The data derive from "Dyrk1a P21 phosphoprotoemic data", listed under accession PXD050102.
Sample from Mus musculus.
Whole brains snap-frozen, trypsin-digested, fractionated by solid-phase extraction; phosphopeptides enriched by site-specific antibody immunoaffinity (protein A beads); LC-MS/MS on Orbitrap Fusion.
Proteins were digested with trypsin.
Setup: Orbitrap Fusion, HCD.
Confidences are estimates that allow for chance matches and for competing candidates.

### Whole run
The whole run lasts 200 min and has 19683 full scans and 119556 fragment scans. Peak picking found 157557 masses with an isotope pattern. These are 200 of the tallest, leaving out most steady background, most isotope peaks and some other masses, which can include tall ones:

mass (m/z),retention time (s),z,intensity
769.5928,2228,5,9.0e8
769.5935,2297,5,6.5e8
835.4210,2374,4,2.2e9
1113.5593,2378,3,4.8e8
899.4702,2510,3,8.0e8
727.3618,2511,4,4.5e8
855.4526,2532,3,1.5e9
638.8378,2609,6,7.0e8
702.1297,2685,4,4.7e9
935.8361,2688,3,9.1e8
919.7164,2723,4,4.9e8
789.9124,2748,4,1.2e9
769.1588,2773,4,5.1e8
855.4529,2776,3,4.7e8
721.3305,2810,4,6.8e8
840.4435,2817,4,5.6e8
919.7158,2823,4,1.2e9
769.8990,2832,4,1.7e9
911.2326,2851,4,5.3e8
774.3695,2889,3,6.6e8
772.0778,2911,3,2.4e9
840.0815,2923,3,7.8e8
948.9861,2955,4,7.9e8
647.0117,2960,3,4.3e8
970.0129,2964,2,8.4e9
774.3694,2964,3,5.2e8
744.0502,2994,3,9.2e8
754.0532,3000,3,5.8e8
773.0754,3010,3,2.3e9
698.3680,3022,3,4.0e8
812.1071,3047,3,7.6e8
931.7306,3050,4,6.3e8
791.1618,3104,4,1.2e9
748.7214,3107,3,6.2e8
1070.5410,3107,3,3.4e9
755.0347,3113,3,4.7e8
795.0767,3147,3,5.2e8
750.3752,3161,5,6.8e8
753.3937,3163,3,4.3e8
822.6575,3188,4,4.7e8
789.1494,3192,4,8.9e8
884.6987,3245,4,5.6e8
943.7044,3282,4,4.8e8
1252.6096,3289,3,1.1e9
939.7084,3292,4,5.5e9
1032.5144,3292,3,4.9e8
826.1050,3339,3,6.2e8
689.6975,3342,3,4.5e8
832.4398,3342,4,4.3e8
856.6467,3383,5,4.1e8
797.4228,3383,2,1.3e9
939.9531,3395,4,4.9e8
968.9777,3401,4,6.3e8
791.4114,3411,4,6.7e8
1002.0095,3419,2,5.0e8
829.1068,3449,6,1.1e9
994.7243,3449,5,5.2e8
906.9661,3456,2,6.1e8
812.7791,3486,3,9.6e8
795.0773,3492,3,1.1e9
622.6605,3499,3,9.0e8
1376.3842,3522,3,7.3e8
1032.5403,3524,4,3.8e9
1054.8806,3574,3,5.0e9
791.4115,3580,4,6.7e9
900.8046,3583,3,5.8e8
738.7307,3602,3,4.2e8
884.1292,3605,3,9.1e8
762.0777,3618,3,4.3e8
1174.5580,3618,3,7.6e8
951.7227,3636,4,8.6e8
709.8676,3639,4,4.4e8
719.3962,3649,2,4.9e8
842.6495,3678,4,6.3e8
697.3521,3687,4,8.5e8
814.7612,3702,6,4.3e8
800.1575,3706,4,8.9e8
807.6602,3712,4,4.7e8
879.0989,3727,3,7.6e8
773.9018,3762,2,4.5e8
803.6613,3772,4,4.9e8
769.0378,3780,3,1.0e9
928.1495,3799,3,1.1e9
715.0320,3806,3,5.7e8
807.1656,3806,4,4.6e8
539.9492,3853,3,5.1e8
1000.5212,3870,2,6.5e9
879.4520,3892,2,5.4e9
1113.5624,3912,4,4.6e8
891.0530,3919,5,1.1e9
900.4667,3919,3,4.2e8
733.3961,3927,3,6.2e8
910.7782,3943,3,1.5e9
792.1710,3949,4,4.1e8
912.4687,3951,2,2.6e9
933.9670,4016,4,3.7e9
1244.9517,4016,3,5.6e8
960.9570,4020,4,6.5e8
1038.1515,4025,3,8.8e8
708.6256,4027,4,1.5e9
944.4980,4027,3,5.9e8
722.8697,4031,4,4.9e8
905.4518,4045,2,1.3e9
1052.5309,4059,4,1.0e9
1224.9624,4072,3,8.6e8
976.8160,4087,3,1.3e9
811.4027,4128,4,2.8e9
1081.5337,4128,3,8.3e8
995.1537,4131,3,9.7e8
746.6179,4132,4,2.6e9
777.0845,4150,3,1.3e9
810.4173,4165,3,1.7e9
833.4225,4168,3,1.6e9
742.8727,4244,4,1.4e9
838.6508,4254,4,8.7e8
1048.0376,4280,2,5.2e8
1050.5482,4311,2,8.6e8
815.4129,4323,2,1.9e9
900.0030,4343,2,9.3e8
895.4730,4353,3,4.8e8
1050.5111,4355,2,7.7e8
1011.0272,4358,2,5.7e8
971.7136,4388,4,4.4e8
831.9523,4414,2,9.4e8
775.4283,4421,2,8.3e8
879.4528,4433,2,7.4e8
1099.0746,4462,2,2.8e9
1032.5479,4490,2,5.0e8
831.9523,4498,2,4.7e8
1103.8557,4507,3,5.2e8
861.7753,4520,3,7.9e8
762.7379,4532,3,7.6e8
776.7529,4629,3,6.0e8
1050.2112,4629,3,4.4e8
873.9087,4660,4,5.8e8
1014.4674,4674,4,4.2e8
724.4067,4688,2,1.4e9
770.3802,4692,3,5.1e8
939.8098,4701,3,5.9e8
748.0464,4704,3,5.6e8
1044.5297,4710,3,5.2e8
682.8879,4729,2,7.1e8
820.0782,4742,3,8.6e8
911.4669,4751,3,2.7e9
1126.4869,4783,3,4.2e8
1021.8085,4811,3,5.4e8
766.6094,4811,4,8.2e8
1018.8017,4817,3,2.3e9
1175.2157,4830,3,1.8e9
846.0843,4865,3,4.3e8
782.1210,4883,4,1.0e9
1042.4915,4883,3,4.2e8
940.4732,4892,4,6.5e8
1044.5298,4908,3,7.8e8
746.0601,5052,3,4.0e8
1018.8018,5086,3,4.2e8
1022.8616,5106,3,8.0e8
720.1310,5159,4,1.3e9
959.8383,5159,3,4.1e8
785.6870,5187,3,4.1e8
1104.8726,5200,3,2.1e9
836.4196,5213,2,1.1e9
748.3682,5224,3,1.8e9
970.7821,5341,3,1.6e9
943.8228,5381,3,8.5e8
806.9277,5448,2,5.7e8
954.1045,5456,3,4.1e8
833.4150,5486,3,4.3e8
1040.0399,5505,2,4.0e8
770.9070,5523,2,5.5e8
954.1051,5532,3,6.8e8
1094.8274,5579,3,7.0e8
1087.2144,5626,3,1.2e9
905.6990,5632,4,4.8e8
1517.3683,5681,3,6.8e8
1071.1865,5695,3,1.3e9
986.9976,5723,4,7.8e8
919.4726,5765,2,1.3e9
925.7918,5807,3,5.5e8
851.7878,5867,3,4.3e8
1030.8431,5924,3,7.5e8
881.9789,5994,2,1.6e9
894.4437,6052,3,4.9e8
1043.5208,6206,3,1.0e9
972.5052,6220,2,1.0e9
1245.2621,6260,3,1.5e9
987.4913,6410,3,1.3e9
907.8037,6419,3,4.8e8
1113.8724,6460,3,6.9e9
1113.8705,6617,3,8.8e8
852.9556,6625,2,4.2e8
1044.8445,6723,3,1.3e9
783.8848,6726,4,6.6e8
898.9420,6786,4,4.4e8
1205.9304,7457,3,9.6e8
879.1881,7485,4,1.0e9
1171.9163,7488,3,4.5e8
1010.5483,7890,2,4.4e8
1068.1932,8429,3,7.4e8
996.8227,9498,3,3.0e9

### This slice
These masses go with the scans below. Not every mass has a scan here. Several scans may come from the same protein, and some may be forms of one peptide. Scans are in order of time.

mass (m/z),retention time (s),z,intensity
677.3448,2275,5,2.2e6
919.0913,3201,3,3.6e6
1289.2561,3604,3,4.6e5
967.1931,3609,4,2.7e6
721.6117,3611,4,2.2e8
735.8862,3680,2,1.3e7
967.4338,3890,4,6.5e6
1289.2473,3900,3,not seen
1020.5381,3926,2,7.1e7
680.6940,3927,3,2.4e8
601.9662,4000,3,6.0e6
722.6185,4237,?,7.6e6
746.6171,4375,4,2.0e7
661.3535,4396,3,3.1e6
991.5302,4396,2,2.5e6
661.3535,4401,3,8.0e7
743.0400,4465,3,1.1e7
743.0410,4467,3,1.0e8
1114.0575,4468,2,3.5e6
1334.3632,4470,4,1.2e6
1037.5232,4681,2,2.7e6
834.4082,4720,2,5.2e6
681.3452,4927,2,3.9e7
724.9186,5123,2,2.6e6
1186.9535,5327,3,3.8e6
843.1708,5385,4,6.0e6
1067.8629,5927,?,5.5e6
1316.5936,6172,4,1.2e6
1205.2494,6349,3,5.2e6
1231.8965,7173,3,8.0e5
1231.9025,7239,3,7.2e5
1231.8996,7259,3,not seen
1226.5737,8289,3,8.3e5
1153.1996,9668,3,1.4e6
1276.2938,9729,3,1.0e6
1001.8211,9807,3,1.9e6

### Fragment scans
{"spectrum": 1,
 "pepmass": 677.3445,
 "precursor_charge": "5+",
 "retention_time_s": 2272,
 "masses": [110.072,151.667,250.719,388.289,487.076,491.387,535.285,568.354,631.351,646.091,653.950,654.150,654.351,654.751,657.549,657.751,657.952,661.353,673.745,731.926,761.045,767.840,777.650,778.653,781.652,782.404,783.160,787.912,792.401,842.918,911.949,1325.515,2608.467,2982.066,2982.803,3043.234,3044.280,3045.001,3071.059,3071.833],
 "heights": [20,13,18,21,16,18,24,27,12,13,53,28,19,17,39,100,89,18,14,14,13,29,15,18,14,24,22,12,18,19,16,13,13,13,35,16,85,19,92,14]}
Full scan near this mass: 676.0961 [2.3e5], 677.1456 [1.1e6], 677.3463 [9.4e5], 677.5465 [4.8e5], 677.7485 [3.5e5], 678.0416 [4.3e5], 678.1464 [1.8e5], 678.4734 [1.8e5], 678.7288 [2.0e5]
Ions assigned: precursor-H3PO4^5 iso1 657.751; precursor-H3PO4^5 iso2 657.952; precursor-H3PO4^5 657.549; b5-H3PO4^2 568.354; y5 535.285; imm(H) 110.072; y12^2 842.918; y11^2 792.401; b8-H3PO4^2 731.926; precursor-NH3^5 673.745
Rank 1: [TMTpro]-TS[Phospho]LDK[TMTpro]PTEHTK[TMTpro]EEENDSSVSR at M+1
Assignment confidence: medium, 65%
Could also be: [TMTpro]-T[Phospho]SLDK[TMTpro]PTEHTK[TMTpro]EEENDSSVSR at M+1 [very low, 15%]
These differ only in where the modification sits.

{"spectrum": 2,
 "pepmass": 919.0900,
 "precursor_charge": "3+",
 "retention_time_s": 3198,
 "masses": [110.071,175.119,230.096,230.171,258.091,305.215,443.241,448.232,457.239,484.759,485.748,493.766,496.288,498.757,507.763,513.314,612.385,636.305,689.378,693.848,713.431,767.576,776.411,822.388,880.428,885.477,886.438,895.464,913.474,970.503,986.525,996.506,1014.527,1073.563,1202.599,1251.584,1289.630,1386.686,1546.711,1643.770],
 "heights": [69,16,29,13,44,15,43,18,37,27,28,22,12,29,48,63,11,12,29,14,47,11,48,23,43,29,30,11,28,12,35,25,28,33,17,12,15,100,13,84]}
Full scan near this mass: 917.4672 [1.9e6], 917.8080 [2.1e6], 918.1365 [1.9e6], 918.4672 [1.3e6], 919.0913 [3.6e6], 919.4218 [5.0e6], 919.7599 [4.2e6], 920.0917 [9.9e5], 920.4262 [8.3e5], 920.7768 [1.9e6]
Ions assigned: y13 1386.686; y15 1643.770; imm(H) 110.071; y4 513.314; b5-H3PO4 776.411; b7-H3PO4^2 507.763; y6 713.431; internal PC[Carbamidomethyl] 258.091; y8^2 443.241; b6-H3PO4^2 457.239; y9 986.525; y10 1073.563; precursor-H3PO4^3 886.438; y8 885.477; b4-H3PO4 689.378; internal PC[Carbamidomethyl]-CO 230.096; b7-H3PO4 1014.527; b6-H3PO4 913.474; y9-H2O^2 484.759; y15^2 822.388; y9^2 493.766; y11 1202.599; y1 175.119; whole tag 305.215; y12 1289.630; y13^2 693.848; y14 1546.711; b9-H3PO4^2 636.305; y4-NH3 496.288; y5 612.385
Rank 1: [TMTpro]-S[Phospho]VSESHTPC[Carbamidomethyl]PSESTGDTVPLQR
Assignment confidence: medium, 65%
Could also be: [TMTpro]-SVS[Phospho]ESHTPC[Carbamidomethyl]PSESTGDTVPLQR [very low, 20%]; [TMTpro]-SVSES[Phospho]HTPC[Carbamidomethyl]PSESTGDTVPLQR [very low, 15%]
These differ only in where the modification sits.

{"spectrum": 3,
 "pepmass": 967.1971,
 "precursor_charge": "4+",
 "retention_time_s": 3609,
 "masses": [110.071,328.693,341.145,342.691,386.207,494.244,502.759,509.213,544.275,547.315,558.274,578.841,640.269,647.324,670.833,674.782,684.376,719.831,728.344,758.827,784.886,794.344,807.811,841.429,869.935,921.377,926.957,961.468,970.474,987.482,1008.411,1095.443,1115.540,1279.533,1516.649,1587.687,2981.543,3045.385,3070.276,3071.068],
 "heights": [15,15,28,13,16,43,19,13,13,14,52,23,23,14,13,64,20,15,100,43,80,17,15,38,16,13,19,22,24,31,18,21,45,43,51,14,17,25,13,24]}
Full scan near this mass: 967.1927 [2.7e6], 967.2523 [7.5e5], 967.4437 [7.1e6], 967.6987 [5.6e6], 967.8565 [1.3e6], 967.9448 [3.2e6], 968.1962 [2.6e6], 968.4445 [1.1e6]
Ions assigned: b11^2 728.344; b12^2 784.886; y13-H3PO4^2 674.782; b8^2 558.274; y15-H3PO4 1516.649; b8 1115.540; y15-H3PO4^2 758.827; y12 1279.533; b7^2 494.244; b13^2 841.429; b7 987.482; internal DQP 341.145; b16^2 970.474; y12^2 640.269; b16-H2O^2 961.468; y10 1095.443; b4 684.376; b15^2 926.957; y9 1008.411; y16-H3PO4^2 794.344; b5^2 386.207; b14^2 869.935; y15^2 807.811; b11-NH3^2 719.831; imm(H) 110.071; b3 547.315; y16-H3PO4 1587.687; y4 509.213; y8 921.377; b10^2 670.833; b4^2 342.691
Rank 1: [TMTpro]-ANGHSTDQPQDLLGNSLQAPAS[Phospho]PSSSTSSHC[Carbamidomethyl]SSR
Assignment confidence: high, 99%

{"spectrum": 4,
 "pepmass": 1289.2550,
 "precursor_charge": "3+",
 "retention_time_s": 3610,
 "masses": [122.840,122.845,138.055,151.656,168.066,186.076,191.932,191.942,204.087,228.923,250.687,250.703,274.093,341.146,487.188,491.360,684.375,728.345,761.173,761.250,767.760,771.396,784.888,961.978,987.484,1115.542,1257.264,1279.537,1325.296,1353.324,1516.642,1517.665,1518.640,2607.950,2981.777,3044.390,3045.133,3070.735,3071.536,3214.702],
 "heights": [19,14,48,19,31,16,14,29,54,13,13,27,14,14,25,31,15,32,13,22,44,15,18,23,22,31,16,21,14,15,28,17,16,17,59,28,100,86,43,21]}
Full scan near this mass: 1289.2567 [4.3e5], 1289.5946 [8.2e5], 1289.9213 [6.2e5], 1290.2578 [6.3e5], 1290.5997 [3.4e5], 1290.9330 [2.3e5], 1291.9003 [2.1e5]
Same neutral mass as scan 3, at another charge and at about the same time. The peaks in common include that scan's b4, b7, b8, b11^2, b12^2 and y12.
Ions assigned: b11^2 728.345; b8 1115.542; y15-H3PO4 1516.642; b7 987.484; y12 1279.537; b12^2 784.888; b4 684.375
Rank 1: [TMTpro]-ANGHSTDQPQDLLGNSLQAPAS[Phospho]PSSSTSSHC[Carbamidomethyl]SSR
Assignment confidence: low, 55%

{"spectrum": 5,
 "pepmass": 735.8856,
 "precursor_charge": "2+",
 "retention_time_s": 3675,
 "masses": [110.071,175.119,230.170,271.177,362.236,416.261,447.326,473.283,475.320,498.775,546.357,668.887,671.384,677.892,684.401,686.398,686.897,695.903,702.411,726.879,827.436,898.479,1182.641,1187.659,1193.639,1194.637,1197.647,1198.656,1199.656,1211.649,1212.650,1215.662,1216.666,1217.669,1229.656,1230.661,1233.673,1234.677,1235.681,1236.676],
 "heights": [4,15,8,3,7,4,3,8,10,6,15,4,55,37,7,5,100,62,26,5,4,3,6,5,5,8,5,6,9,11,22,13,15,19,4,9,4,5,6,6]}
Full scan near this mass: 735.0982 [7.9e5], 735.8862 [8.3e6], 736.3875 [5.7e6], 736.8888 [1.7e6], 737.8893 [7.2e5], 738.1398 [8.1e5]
Ions assigned: precursor-H3PO4^2 686.897; y7 671.384; b5-H3PO4 702.411; b3 546.357; y1 175.119; b2 475.320; y5 473.283; b1 362.236; precursor-H2O^2 726.879; y9-H3PO4 827.436; y4 416.261; a2 447.326; y10-H3PO4 898.479; y2-NH3 271.177
Rank 1: [TMTpro]-GLASS[Phospho]PTGGALR
Assignment confidence: fairly high, 90%
Could also be: [TMTpro]-GLAS[Phospho]SPTGGALR [very low, 10%]
These differ only in where the modification sits.

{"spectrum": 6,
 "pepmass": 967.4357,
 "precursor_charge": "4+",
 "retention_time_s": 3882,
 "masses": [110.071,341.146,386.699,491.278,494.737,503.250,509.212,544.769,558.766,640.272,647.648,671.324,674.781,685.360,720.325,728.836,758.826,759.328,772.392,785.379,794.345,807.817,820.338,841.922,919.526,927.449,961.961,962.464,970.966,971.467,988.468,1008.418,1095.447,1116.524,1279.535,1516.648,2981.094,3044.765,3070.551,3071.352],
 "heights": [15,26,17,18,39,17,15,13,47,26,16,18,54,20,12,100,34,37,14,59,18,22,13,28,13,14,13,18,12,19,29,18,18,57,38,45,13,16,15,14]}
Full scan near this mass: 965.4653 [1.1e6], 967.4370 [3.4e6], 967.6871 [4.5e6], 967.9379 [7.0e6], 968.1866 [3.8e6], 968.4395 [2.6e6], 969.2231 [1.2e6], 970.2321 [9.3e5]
Compared with scan 3, this peptide measures about 0.95 Da heavier. The peaks in common include scan 3's y4, y9, y10, y12, y12^2 and y15^2. Shifted by that mass, divided by the ion's charge: that scan's b10^2 to 671.324, b11^2 to 728.836, b12^2 to 785.379, b13^2 to 841.922, b15^2 to 927.449.
Ions assigned: b11^2 728.836; b12^2 785.379; b8 1116.524; y13-H3PO4^2 674.781; b8^2 558.766; y15-H3PO4 1516.648; b7^2 494.737; y12 1279.535; y15-H3PO4^2 iso1 759.328; y15-H3PO4^2 758.826; b7 988.468; b13^2 841.922; internal DQP 341.146; y12^2 640.272; y15^2 807.817; b4 685.360; b16^2 iso1 971.467; y10 1095.447; b10^2 671.324; b16-NH3^2 962.464; y9 1008.418; b2 491.278; y16-H3PO4^2 794.345; b5^2 386.699; y4 509.212; imm(H) 110.071; b15^2 927.449; b5 772.392; b16-H2O^2 961.961; y7 820.338; b11-NH3^2 720.325; b16^2 970.966
Rank 1: [TMTpro]-AN[Deamidated]GHSTDQPQDLLGNSLQAPAS[Phospho]PSSSTSSHC[Carbamidomethyl]SSR
Assignment confidence: fairly high, 90%

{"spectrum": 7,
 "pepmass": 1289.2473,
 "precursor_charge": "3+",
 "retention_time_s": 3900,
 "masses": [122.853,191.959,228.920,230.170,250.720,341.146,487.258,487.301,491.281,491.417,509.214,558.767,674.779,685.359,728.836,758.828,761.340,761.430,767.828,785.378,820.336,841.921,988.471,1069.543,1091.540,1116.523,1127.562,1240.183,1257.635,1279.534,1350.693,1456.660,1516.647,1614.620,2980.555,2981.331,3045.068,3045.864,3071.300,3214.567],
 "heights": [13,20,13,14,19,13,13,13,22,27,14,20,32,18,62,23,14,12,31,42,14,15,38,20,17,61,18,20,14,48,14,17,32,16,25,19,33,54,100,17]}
Relative to scan 6, the neutral mass is about 0.99 Da lighter. Recurring here: that scan's y4, y7 and y12.
Ions assigned: y12 1279.534; y15-H3PO4 1516.647; y13-H3PO4^2 674.779; y15-H3PO4^2 758.828; y15 1614.620; y7 820.336; y4 509.214
Rank 1: [TMTpro]-ANGHSTDQPQDLLGNSLQAPAS[Phospho]PSSSTSSHC[Carbamidomethyl]SSR
Assignment confidence: low, 55%

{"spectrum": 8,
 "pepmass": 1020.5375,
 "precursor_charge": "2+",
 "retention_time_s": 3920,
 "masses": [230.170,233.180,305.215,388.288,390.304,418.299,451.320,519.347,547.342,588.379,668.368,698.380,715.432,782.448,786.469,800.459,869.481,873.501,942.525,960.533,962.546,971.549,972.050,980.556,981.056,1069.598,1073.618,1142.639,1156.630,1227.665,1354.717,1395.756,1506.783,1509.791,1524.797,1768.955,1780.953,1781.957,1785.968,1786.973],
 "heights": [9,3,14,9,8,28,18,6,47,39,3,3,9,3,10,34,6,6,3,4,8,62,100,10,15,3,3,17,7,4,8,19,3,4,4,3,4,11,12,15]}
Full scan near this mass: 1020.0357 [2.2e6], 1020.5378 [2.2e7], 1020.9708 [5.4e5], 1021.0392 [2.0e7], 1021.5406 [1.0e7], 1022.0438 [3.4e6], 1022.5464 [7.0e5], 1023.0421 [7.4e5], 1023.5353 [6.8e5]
Ions assigned: precursor-H3PO4^2 iso1 972.050; precursor-H3PO4^2 971.549; b2 547.342; y2 588.379; y4 800.459; b1 418.299; y11-H3PO4 1395.756; y1 451.320; b9-H3PO4 1142.639; whole tag 305.215; b5 786.469; b4 715.432; a1 390.304; b11-H3PO4 1354.717; y8-H3PO4 1156.630; a2 519.347; b6 873.501; y5-H3PO4 869.481; y12-H3PO4 1524.797; b7 960.533; y9-H3PO4 1227.665; y11-H3PO4^2 698.380; b7-H2O 942.525; y7-H3PO4 1069.598; b8 1073.618; y4-H2O 782.448
Rank 1: [TMTpro]-LEPAASSLS[Phospho]PDHK[TMTpro]
Assignment confidence: high, 99%

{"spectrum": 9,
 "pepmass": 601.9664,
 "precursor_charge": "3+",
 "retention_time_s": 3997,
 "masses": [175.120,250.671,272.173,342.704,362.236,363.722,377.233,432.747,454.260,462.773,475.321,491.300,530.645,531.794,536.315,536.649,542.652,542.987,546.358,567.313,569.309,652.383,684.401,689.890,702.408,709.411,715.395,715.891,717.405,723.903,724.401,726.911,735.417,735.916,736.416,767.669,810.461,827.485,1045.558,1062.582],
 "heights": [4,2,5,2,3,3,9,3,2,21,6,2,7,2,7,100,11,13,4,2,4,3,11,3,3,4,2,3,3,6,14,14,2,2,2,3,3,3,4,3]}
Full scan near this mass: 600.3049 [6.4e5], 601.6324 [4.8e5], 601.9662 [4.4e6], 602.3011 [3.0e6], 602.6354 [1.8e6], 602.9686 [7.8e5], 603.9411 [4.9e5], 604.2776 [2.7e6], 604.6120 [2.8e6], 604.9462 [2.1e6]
Compared with scan 5, the neutral mass is about 333.12 Da heavier. The peaks in common include scan 5's b1, b2, b3 and y1.
Ions assigned: y9^2 462.773; b2 475.321; y2 272.173; precursor-H3PO4^3 569.309; b3 546.358; y7-NH3 709.411; y1 175.120; b1 362.236; y7^2 363.722; y8-NH3 810.461; y8 827.485; y9-NH3^2 454.260
Rank 1: [TMTpro]-GLAS[Phospho]S[Phospho]PTGGALRPR
Assignment confidence: high, 99%

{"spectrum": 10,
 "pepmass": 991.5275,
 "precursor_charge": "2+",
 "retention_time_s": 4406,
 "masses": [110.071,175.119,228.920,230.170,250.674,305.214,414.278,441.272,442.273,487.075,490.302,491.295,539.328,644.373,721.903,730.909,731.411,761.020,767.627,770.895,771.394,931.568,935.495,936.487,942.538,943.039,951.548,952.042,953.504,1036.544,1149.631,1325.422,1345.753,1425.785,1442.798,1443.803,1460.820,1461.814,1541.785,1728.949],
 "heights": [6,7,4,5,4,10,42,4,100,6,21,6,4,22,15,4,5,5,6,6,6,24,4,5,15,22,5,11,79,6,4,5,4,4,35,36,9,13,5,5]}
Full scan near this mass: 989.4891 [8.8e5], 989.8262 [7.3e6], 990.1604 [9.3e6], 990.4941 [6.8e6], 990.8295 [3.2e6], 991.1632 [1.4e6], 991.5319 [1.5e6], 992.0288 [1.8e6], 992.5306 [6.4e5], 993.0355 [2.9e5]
Ions assigned: b1 442.273; y8 953.504; a1 414.278; y13-H3PO4 iso1 1443.803; y13-H3PO4 1442.798; b6-H3PO4 931.568; y5 644.373; precursor-H3PO4^2 iso1 943.039; precursor-H3PO4^2 942.538; y13-H3PO4^2 721.903; whole tag 305.214; y1 175.119; imm(H) 110.071; y13^2 iso1 771.394; y13^2 770.895; y9-H3PO4 1036.544; y8-NH3 936.487; y10-H3PO4 1149.631; b2 539.328; y12-H3PO4 1345.753; y8-H2O 935.495
Rank 1: [TMTpro]-HPPVLT[Phospho]PPDQEVIR
Assignment confidence: high, 99%

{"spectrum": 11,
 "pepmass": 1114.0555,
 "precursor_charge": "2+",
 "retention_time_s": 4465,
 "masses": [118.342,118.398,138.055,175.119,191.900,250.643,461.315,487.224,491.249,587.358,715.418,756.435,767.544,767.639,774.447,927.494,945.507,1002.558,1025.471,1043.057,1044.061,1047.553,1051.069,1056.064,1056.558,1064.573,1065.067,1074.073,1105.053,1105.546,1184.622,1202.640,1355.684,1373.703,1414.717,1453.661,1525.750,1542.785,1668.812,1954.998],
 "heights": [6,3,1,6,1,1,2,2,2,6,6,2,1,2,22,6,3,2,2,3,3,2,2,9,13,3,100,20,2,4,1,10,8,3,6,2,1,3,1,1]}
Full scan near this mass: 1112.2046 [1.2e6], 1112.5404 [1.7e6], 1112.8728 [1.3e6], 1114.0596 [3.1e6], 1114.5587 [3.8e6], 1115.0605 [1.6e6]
Ions assigned: precursor-H3PO4^2 1065.067; y8 774.447; y12 1202.640; b10-H3PO4 1355.684; b6-H3PO4 927.494; y1 175.119; y14 1414.717; b4-H3PO4 715.418; b3-H3PO4 587.358; precursor-NH3^2 1105.546; y15 1542.785; b1 461.315; b6 1025.471; precursor-H2O^2 1105.053; y10 1002.558; y8-H2O 756.435; b10 1453.661; y15-NH3 1525.750; y12-H2O 1184.622; y17-H3PO4 1668.812
Rank 1: [TMTpro]-RGS[Phospho]QPDAELDGAGTSLLR
Assignment confidence: fairly high, 90%

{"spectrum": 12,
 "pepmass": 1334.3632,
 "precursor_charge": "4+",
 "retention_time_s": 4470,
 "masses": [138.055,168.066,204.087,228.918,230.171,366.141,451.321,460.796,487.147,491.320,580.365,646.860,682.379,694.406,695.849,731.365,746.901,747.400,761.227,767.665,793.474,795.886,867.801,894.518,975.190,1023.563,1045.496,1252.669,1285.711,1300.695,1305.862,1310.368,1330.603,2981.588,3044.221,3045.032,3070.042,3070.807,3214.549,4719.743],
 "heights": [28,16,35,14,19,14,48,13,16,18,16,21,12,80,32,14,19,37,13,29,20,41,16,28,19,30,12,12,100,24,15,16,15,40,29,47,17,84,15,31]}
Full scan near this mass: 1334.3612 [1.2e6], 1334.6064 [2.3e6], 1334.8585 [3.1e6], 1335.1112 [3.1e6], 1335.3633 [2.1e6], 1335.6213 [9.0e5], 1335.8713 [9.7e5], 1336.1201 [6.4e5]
Ions assigned: y3 694.406; y1 451.321; b8^2 795.886; b6^2 695.849; y6 1023.563; y5 894.518; b6-H3PO4^2 646.860; y4 793.474; b8-H3PO4^2 746.901; y2 580.365; b7^2 731.365; b3-H3PO4^2 460.796; b7-H3PO4^2 682.379
Rank 1: [TMTpro]-K[TMTpro]NS[Phospho]QEDAEPTANDC[Carbamidomethyl]SMVTLGNQHSEEM[Oxidation]C[Carbamidomethyl]TDNIETVNEK[TMTpro]
Assignment confidence: low, 50%
Could also be: [TMTpro]-K[TMTpro]NS[Phospho]QEDAEPTANDC[Carbamidomethyl]SM[Oxidation]VTLGNQHSEEMC[Carbamidomethyl]TDNIETVNEK[TMTpro] [low, 40%]
These differ only in where the modification sits.

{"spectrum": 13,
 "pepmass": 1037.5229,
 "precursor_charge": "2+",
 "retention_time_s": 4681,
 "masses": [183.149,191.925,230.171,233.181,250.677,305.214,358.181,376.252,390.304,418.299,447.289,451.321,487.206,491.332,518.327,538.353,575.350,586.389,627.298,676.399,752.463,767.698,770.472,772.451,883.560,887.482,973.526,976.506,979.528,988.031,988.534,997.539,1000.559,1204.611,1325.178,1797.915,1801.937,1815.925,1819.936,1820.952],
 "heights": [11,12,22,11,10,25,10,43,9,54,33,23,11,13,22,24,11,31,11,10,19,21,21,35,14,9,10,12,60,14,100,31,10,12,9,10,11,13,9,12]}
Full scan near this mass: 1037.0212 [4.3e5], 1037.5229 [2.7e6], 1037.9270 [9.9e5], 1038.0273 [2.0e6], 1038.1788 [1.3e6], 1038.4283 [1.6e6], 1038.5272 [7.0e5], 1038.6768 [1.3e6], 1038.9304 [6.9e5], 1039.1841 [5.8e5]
Ions assigned: precursor-H3PO4^2 988.534; b1 376.252; y4 772.451; b2 447.289; whole tag 305.214; y2 538.353; y1 451.321; b3 518.327; b9-H3PO4 976.506; b11-H3PO4 1204.611; b4 575.350; b5 676.399; y6 1000.559; y5 887.482
Rank 1: [TMTpro]-AAAGTS[Phospho]GSSLDSFSK[TMTpro]
Assignment confidence: low, 55%
Could also be: [TMTpro]-AAAGTSGSS[Phospho]LDSFSK[TMTpro] [very low, 20%]; [TMTpro]-AAAGTSGS[Phospho]SLDSFSK[TMTpro] [very low, 20%]
These differ only in where the modification sits.

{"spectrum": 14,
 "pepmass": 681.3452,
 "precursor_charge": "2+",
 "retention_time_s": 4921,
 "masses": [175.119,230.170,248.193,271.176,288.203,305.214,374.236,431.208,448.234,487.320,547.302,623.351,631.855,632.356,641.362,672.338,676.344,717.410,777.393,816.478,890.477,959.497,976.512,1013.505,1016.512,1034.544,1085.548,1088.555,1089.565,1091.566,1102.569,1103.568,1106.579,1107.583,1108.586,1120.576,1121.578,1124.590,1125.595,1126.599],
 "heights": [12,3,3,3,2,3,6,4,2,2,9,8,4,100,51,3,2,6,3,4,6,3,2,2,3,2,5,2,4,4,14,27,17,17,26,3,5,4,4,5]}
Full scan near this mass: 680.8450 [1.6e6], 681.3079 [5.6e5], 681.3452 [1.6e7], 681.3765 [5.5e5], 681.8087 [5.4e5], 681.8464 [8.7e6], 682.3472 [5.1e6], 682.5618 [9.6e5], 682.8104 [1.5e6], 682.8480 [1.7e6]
Ions assigned: precursor-H3PO4^2 632.356; y1 175.119; y4 547.302; y7 890.477; b4-H3PO4 717.410; b5-H3PO4 816.478; y3-NH3 431.208; y6 777.393; precursor-H2O^2 672.338; y2-NH3 271.176; whole tag 305.214; y5 676.344; b2-H3PO4 487.320; b6-H3PO4 976.512; y2 288.203; y3 448.234
Rank 1: [TMTpro]-S[Phospho]LTEVC[Carbamidomethyl]LR
Assignment confidence: high, 99%

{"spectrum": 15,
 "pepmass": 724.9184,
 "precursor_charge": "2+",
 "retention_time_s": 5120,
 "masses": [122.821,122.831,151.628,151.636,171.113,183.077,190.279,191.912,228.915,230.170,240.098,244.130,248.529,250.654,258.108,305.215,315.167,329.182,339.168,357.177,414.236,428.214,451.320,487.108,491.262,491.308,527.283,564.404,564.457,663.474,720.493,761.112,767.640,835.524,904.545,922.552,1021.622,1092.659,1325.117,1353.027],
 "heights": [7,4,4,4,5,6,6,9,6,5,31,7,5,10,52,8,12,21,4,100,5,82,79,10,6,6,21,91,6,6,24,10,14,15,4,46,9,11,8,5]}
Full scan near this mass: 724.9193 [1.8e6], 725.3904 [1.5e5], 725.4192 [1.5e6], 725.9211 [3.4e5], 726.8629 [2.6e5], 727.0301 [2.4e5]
Ions assigned: b4 357.177; y2 564.404; b5 428.214; y1 451.320; b3 258.108; y6 922.552; b3-H2O 240.098; y4 720.493; a4 329.182; b6 527.283; y5 835.524; internal SGVA 315.167; y8 1092.659; y7 1021.622; whole tag 305.215; internal SGV 244.130; y3 663.474; b2-H2O 183.077; internal VA 171.113; b4-H2O 339.168; y6-H2O 904.545
Rank 1: [Acetyl]-ASGVAVSDGVIK[TMTpro]
Assignment confidence: high, 99%

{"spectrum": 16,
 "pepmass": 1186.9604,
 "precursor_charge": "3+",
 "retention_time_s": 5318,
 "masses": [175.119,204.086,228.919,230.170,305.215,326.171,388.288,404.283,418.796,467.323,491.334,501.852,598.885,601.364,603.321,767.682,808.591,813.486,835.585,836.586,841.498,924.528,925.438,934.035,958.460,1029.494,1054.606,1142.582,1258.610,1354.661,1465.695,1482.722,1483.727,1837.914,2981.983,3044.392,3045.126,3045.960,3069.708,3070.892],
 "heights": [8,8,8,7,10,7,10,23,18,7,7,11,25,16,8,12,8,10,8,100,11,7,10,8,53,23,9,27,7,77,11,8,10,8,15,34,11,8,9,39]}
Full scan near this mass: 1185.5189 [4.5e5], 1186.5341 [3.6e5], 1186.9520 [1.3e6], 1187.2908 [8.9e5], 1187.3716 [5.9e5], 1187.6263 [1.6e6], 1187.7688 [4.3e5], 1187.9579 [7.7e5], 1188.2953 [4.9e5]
Ions assigned: b2 836.586; y13 1354.661; y9 958.460; y11 1142.582; b6-H3PO4^2 598.885; y10 1029.494; b1 404.283; b2^2 418.796; y14-NH3 1465.695; b11-H3PO4^2 841.498; y14 iso1 1483.727; whole tag 305.215; y6 603.321; y1 175.119; y14 1482.722; a2 808.591; internal PDL 326.171; b3^2 467.323
Rank 1: [TMTpro]-VK[TMTpro]PPPS[Phospho]PTTEGPSLQPDLAPEEAAGTQR
Assignment confidence: fairly high, 90%

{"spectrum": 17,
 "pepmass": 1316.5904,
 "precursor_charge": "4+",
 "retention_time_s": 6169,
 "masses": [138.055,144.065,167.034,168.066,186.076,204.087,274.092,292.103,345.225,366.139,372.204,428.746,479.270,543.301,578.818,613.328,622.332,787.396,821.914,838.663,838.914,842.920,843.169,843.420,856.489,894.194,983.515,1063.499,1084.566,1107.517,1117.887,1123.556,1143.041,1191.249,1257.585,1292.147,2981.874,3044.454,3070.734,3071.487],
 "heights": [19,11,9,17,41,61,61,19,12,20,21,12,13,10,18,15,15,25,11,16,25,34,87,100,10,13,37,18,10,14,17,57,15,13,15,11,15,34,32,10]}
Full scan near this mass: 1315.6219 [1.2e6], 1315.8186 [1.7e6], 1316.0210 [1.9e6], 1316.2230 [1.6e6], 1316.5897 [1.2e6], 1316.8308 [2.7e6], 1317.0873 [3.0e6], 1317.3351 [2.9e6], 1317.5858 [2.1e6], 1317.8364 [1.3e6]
Ions assigned: no assignments
Rank 1: not identified

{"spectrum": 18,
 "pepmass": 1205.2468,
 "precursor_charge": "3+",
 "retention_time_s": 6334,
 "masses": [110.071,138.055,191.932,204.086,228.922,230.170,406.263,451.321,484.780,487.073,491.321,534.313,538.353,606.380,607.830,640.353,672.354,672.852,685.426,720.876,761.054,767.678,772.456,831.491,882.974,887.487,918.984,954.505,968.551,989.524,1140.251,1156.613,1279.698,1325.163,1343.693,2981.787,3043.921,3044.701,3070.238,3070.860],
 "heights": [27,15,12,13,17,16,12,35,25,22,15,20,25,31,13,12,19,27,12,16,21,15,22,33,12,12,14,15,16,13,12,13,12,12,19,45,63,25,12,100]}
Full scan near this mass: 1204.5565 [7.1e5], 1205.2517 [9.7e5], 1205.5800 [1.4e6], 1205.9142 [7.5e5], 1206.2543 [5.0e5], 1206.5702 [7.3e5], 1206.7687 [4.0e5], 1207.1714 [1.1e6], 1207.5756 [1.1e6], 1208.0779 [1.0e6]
Ions assigned: y1 451.321; b5 831.491; b3 606.380; b9^2 iso1 672.852; imm(H) 110.071; b6^2 484.780; y2 538.353; y4 772.456; b7^2 534.313; b9 1343.693; b9^2 672.354; b10^2 720.876; b6 968.551; b17^2 989.524; y8-H3PO4 1156.613; b8^2 607.830; y3 685.426; b9-CH4SO 1279.698; y5 887.487; b14^2 882.974; b1 406.263
Rank 1: [TMTpro]-TSLPQHVM[Oxidation]EPPVGAAAAGTS[Phospho]GSS[Phospho]LDSFSK[TMTpro]
Assignment confidence: very low, 30%
Could also be: [TMTpro]-TSLPQHVM[Oxidation]EPPVGAAAAGTS[Phospho]GS[Phospho]SLDSFSK[TMTpro] [very low, 25%]; [TMTpro]-TSLPQHVM[Oxidation]EPPVGAAAAGT[Phospho]SGSS[Phospho]LDSFSK[TMTpro] [very low, 15%]; [TMTpro]-TSLPQHVM[Oxidation]EPPVGAAAAGT[Phospho]SGS[Phospho]SLDSFSK[TMTpro] [very low, 10%]
These differ only in where the modification sits.

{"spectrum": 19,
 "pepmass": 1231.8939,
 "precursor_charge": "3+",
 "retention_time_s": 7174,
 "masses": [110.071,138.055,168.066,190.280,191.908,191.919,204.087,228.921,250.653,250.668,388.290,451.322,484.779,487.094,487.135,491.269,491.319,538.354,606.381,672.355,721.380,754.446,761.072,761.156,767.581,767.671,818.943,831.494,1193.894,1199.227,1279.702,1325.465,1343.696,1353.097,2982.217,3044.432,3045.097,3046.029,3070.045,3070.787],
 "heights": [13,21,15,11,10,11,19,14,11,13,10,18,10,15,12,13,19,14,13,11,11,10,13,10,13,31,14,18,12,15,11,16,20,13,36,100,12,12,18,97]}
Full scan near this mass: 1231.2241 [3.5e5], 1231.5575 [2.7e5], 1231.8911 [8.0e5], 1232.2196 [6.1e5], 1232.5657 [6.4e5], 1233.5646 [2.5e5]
Ions assigned: b9 1343.696; b5 831.494; y1 451.322; y2 538.354; b12^2 818.943; b3 606.381; imm(H) 110.071; b9-CH4SO 1279.702; b9^2 672.355; b6^2 484.779; y4-H3PO4 754.446
Rank 1: [TMTpro]-TSLPQHVM[Oxidation]EPPVGAAAAGTS[Phospho]GSS[Phospho]LDS[Phospho]FSK[TMTpro]
Assignment confidence: very low, 20%
Could also be: [TMTpro]-TSLPQHVM[Oxidation]EPPVGAAAAGTS[Phospho]GS[Phospho]SLDS[Phospho]FSK[TMTpro] [very low, 15%]; [TMTpro]-TSLPQHVM[Oxidation]EPPVGAAAAGTSGS[Phospho]S[Phospho]LDS[Phospho]FSK[TMTpro] [very low, 15%]; [TMTpro]-TSLPQHVM[Oxidation]EPPVGAAAAGT[Phospho]S[Phospho]GSSLDS[Phospho]FSK[TMTpro] [very low, 10%]
These differ only in where the modification sits.

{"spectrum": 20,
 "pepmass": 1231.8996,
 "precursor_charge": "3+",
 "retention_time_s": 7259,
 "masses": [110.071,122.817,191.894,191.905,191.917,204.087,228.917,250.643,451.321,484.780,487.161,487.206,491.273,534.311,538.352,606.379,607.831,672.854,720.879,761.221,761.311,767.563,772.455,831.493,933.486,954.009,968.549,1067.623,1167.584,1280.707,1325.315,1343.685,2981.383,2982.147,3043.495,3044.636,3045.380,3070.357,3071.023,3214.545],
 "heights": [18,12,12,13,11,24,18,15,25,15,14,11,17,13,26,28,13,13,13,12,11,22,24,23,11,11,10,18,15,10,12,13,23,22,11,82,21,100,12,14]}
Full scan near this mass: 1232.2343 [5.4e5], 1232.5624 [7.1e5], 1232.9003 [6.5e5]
Ions assigned: b3 606.379; y2 538.352; y1 451.321; y4 772.455; b5 831.493; b7 1067.623; imm(H) 110.071; b6^2 484.780; b10^2 720.879; b7^2 534.311; b8^2 607.831; b9 1343.685; b16^2 954.009; b6 968.549
Rank 1: [TMTpro]-TSLPQHVM[Oxidation]EPPVGAAAAGTS[Phospho]GS[Phospho]S[Phospho]LDSFSK[TMTpro]
Assignment confidence: very low, 35%
Could also be: [TMTpro]-TSLPQHVM[Oxidation]EPPVGAAAAGT[Phospho]S[Phospho]GSS[Phospho]LDSFSK[TMTpro] [very low, 20%]; [TMTpro]-TSLPQHVM[Oxidation]EPPVGAAAAGT[Phospho]SGS[Phospho]S[Phospho]LDSFSK[TMTpro] [very low, 20%]; [TMTpro]-TSLPQHVM[Oxidation]EPPVGAAAAGT[Phospho]S[Phospho]GS[Phospho]SLDSFSK[TMTpro] [very low, 15%]
These differ only in where the modification sits.

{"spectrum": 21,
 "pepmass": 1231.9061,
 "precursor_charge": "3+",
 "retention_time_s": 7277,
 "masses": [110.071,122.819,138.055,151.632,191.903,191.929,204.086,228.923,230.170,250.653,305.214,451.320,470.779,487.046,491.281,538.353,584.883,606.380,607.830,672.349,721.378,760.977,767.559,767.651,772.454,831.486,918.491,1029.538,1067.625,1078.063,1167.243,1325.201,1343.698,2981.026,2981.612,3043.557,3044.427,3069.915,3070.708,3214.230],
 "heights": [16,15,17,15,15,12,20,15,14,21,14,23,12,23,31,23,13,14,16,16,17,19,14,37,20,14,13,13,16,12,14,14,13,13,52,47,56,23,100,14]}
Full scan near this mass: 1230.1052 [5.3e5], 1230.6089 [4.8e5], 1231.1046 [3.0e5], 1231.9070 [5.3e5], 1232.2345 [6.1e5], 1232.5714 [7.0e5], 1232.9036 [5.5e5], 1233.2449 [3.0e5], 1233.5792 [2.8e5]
Ions assigned: y1 451.320; y2 538.353; y4 772.454; b7 1067.625; b8^2 607.830; b9^2 672.349; imm(H) 110.071; b5 831.486; whole tag 305.214; b3 606.380; b15^2 918.491; b9 1343.698
Rank 1: [TMTpro]-TSLPQHVM[Oxidation]EPPVGAAAAGTS[Phospho]GS[Phospho]S[Phospho]LDSFSK[TMTpro]
Assignment confidence: very low, 30%
Could also be: [TMTpro]-TSLPQHVM[Oxidation]EPPVGAAAAGT[Phospho]S[Phospho]GSS[Phospho]LDSFSK[TMTpro] [very low, 20%]; [TMTpro]-TSLPQHVM[Oxidation]EPPVGAAAAGT[Phospho]SGS[Phospho]S[Phospho]LDSFSK[TMTpro] [very low, 20%]; [TMTpro]-TSLPQHVM[Oxidation]EPPVGAAAAGT[Phospho]S[Phospho]GS[Phospho]SLDSFSK[TMTpro] [very low, 15%]
These differ only in where the modification sits.

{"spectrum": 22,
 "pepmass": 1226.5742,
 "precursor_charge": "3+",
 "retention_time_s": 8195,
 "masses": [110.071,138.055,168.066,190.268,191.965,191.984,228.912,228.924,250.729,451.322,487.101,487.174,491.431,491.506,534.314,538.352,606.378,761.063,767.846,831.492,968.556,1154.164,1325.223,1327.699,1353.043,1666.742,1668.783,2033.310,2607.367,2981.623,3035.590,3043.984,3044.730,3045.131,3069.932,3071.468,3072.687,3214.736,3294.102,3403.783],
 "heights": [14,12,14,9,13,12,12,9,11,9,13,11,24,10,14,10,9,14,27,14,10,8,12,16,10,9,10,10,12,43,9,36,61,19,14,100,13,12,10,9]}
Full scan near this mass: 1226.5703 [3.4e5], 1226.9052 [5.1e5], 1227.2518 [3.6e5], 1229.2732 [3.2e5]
Ions assigned: b9 1327.699; imm(H) 110.071; b7^2 534.314; b5 831.492; y2 538.352; b6 968.556; y1 451.322; b3 606.378
Rank 1: [TMTpro]-TSLPQHVMEPPVGAAAAGTS[Phospho]GSS[Phospho]LDS[Phospho]FSK[TMTpro]
Assignment confidence: very low, 15%
Could also be: [TMTpro]-TSLPQHVMEPPVGAAAAGTS[Phospho]GS[Phospho]SLDS[Phospho]FSK[TMTpro] [very low, 15%]; [TMTpro]-TSLPQHVMEPPVGAAAAGTSGS[Phospho]S[Phospho]LDS[Phospho]FSK[TMTpro] [very low, 10%]; [TMTpro]-TSLPQHVMEPPVGAAAAGT[Phospho]SGSS[Phospho]LDS[Phospho]FSK[TMTpro] [very low, 10%]
These differ only in where the modification sits.

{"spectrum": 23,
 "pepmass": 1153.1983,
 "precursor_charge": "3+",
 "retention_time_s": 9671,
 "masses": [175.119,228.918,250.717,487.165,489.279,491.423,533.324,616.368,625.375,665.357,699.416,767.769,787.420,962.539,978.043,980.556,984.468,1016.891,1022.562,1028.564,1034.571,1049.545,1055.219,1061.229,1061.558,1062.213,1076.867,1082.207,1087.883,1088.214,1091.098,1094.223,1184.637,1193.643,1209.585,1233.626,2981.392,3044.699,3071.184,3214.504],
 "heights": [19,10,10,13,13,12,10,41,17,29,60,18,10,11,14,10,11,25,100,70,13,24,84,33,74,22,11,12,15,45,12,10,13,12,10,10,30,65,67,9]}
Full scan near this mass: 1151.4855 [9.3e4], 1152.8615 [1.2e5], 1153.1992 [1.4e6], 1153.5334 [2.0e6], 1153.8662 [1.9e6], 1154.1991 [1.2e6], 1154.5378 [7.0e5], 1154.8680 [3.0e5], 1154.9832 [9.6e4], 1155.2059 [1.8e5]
Ions assigned: y6 699.416; y11-H3PO4^2 616.368; y11^2 665.357; y1 175.119; y4 489.279; b6-H3PO4 984.468; y9-H3PO4 962.539; b9-H3PO4 1209.585
Rank 1: [TMTpro]-MS[Phospho]RGS[Phospho]VGPAPS[Phospho]LSELDLRPPS[Phospho]PINLSR
Assignment confidence: low, 40%
Could also be: [TMTpro]-MS[Phospho]RGS[Phospho]VGPAPSLS[Phospho]ELDLRPPS[Phospho]PINLSR [very low, 35%]; [TMTpro]-MS[Phospho]RGSVGPAPS[Phospho]LS[Phospho]ELDLRPPS[Phospho]PINLSR [very low, 5%]
These differ only in where the modification sits.

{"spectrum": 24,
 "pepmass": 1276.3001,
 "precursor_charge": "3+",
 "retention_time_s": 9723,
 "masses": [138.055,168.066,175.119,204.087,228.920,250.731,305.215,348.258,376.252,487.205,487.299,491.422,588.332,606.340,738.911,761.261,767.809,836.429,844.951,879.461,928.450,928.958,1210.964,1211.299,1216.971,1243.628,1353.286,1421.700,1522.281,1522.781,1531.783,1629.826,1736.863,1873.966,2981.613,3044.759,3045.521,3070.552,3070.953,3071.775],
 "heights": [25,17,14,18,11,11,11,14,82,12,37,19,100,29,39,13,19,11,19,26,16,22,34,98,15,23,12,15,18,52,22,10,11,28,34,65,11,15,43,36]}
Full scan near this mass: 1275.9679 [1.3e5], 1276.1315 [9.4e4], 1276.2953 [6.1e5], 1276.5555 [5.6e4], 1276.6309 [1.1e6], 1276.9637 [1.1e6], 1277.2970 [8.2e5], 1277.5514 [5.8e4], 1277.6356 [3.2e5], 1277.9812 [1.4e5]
Ions assigned: b3 588.332; b1 376.252; b12-H3PO4^2 738.911; y5 487.299; b9^2 606.340; y17 1873.966; precursor-H3PO4^3 1243.628; b15-H3PO4^2 iso1 928.958; b14-H3PO4^2 844.951; b15-H3PO4^2 928.450; y13 1421.700; a1 348.258; y1 175.119; whole tag 305.215; y8 836.429
Rank 1: [TMTpro]-APDPEGLARPVS[Phospho]PDS[Phospho]PEIISELQQYADVAAAR
Assignment confidence: fairly high, 90%

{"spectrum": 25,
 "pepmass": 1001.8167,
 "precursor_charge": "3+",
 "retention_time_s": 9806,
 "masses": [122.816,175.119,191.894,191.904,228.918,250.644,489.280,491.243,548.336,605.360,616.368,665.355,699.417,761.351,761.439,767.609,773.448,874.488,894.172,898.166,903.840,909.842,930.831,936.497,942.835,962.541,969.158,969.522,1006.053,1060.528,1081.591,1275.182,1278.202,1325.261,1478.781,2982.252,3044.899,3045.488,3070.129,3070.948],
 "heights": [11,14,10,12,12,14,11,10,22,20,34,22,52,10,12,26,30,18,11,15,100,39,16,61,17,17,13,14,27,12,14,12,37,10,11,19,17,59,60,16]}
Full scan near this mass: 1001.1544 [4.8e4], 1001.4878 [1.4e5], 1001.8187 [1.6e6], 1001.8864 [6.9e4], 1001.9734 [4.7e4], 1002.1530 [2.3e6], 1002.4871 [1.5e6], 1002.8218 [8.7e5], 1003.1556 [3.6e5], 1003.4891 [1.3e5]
Ions assigned: y6 699.417; y11-H3PO4^2 616.368; b6 773.448; y11^2 665.355; b3 548.336; b4 605.360; y9-H3PO4 962.541; y1 175.119; precursor-H3PO4^3 969.158; y9 1060.528; y4 489.280
Rank 1: [TMTpro]-GSVGPAPS[Phospho]LS[Phospho]ELDLRPPS[Phospho]PINLSR
Assignment confidence: fairly high, 85%

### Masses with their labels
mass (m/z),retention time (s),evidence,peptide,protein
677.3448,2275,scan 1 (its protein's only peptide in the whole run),[TMTpro]-TS[Phospho]LDK[TMTpro]PTEHTK[TMTpro]EEENDSSVSR at M+1 (uncertain),"Senp7, if the peptide is right (rests on one peptide)"
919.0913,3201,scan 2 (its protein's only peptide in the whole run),[TMTpro]-S[Phospho]VSESHTPC[Carbamidomethyl]PSESTGDTVPLQR (site uncertain),Tbc1d22a (rests on one peptide)
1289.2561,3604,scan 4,[TMTpro]-ANGHSTDQPQDLLGNSLQAPAS[Phospho]PSSSTSSHC[Carbamidomethyl]SSR (uncertain),"Pakap, if the peptide is right"
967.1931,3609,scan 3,[TMTpro]-ANGHSTDQPQDLLGNSLQAPAS[Phospho]PSSSTSSHC[Carbamidomethyl]SSR,Pakap
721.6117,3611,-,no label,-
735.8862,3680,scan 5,[TMTpro]-GLASS[Phospho]PTGGALR (site uncertain),Prrt3
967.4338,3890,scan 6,[TMTpro]-AN[Deamidated]GHSTDQPQDLLGNSLQAPAS[Phospho]PSSSTSSHC[Carbamidomethyl]SSR,Pakap
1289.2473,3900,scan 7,[TMTpro]-ANGHSTDQPQDLLGNSLQAPAS[Phospho]PSSSTSSHC[Carbamidomethyl]SSR (uncertain),"Pakap, if the peptide is right"
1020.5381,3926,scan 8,[TMTpro]-LEPAASSLS[Phospho]PDHK[TMTpro],Pakap
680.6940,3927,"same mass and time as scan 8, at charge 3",[TMTpro]-LEPAASSLS[Phospho]PDHK[TMTpro],Pakap
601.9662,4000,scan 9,[TMTpro]-GLAS[Phospho]S[Phospho]PTGGALRPR,Prrt3
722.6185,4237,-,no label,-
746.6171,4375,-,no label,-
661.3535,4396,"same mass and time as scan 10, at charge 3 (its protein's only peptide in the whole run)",[TMTpro]-HPPVLT[Phospho]PPDQEVIR,Prkcb (rests on one peptide)
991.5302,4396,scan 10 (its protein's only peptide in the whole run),[TMTpro]-HPPVLT[Phospho]PPDQEVIR,Prkcb (rests on one peptide)
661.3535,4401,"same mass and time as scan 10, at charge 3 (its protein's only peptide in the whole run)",[TMTpro]-HPPVLT[Phospho]PPDQEVIR,Prkcb (rests on one peptide)
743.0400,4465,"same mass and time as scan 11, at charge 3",[TMTpro]-RGS[Phospho]QPDAELDGAGTSLLR,Prrt3
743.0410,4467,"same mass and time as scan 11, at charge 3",[TMTpro]-RGS[Phospho]QPDAELDGAGTSLLR,Prrt3
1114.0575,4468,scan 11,[TMTpro]-RGS[Phospho]QPDAELDGAGTSLLR,Prrt3
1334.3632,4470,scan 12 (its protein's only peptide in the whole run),[TMTpro]-K[TMTpro]NS[Phospho]QEDAEPTANDC[Carbamidomethyl]SMVTLGNQHSEEM[Oxidation]C[Carbamidomethyl]TDNIETVNEK[TMTpro] (site uncertain),Htr2a (rests on one peptide)
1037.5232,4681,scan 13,[TMTpro]-AAAGTS[Phospho]GSSLDSFSK[TMTpro] (site uncertain),Prrt3
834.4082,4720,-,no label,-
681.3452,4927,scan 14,[TMTpro]-S[Phospho]LTEVC[Carbamidomethyl]LR,Prrt3
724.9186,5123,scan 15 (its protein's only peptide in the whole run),[Acetyl]-ASGVAVSDGVIK[TMTpro],Cfl1 (rests on one peptide)
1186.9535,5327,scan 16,[TMTpro]-VK[TMTpro]PPPS[Phospho]PTTEGPSLQPDLAPEEAAGTQR,Pakap
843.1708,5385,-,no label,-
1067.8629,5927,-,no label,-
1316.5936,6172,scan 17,no label,-
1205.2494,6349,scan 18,[TMTpro]-TSLPQHVM[Oxidation]EPPVGAAAAGTS[Phospho]GSS[Phospho]LDSFSK[TMTpro] (site uncertain),Prrt3
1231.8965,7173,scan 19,[TMTpro]-TSLPQHVM[Oxidation]EPPVGAAAAGTS[Phospho]GSS[Phospho]LDS[Phospho]FSK[TMTpro] (only a guess),"Prrt3, if the peptide is right"
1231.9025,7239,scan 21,[TMTpro]-TSLPQHVM[Oxidation]EPPVGAAAAGTS[Phospho]GS[Phospho]S[Phospho]LDSFSK[TMTpro] (site uncertain),Prrt3
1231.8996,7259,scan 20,[TMTpro]-TSLPQHVM[Oxidation]EPPVGAAAAGTS[Phospho]GS[Phospho]S[Phospho]LDSFSK[TMTpro] (site uncertain),Prrt3
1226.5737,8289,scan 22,[TMTpro]-TSLPQHVMEPPVGAAAAGTS[Phospho]GSS[Phospho]LDS[Phospho]FSK[TMTpro] (only a guess),"Prrt3, if the peptide is right"
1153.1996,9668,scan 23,[TMTpro]-MS[Phospho]RGS[Phospho]VGPAPS[Phospho]LSELDLRPPS[Phospho]PINLSR (only a guess),"Prrt3, if the peptide is right"
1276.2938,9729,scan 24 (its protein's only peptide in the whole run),[TMTpro]-APDPEGLARPVS[Phospho]PDS[Phospho]PEIISELQQYADVAAAR,Rad54l2 (rests on one peptide)
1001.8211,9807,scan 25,[TMTpro]-GSVGPAPS[Phospho]LS[Phospho]ELDLRPPS[Phospho]PINLSR,Prrt3

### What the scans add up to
- Scans 3, 6, 8 and 16: 3 peptides of PALM2-AKAP2 fusion protein (Pakap, O54931). These scans cover residues 183-195, 327-360 and 990-1017 of its 1089 residues. Scans 4 and 7 may belong here too.
- Scans 5, 9, 11, 13, 14, 18, 20, 21 and 25: 7 peptides of Proline-rich transmembrane protein 3 (Prrt3, Q6PE13). These scans cover residues 782-805, 829-860 and 865-901 of its 971 residues. Scans 19, 22 and 23 may belong here too.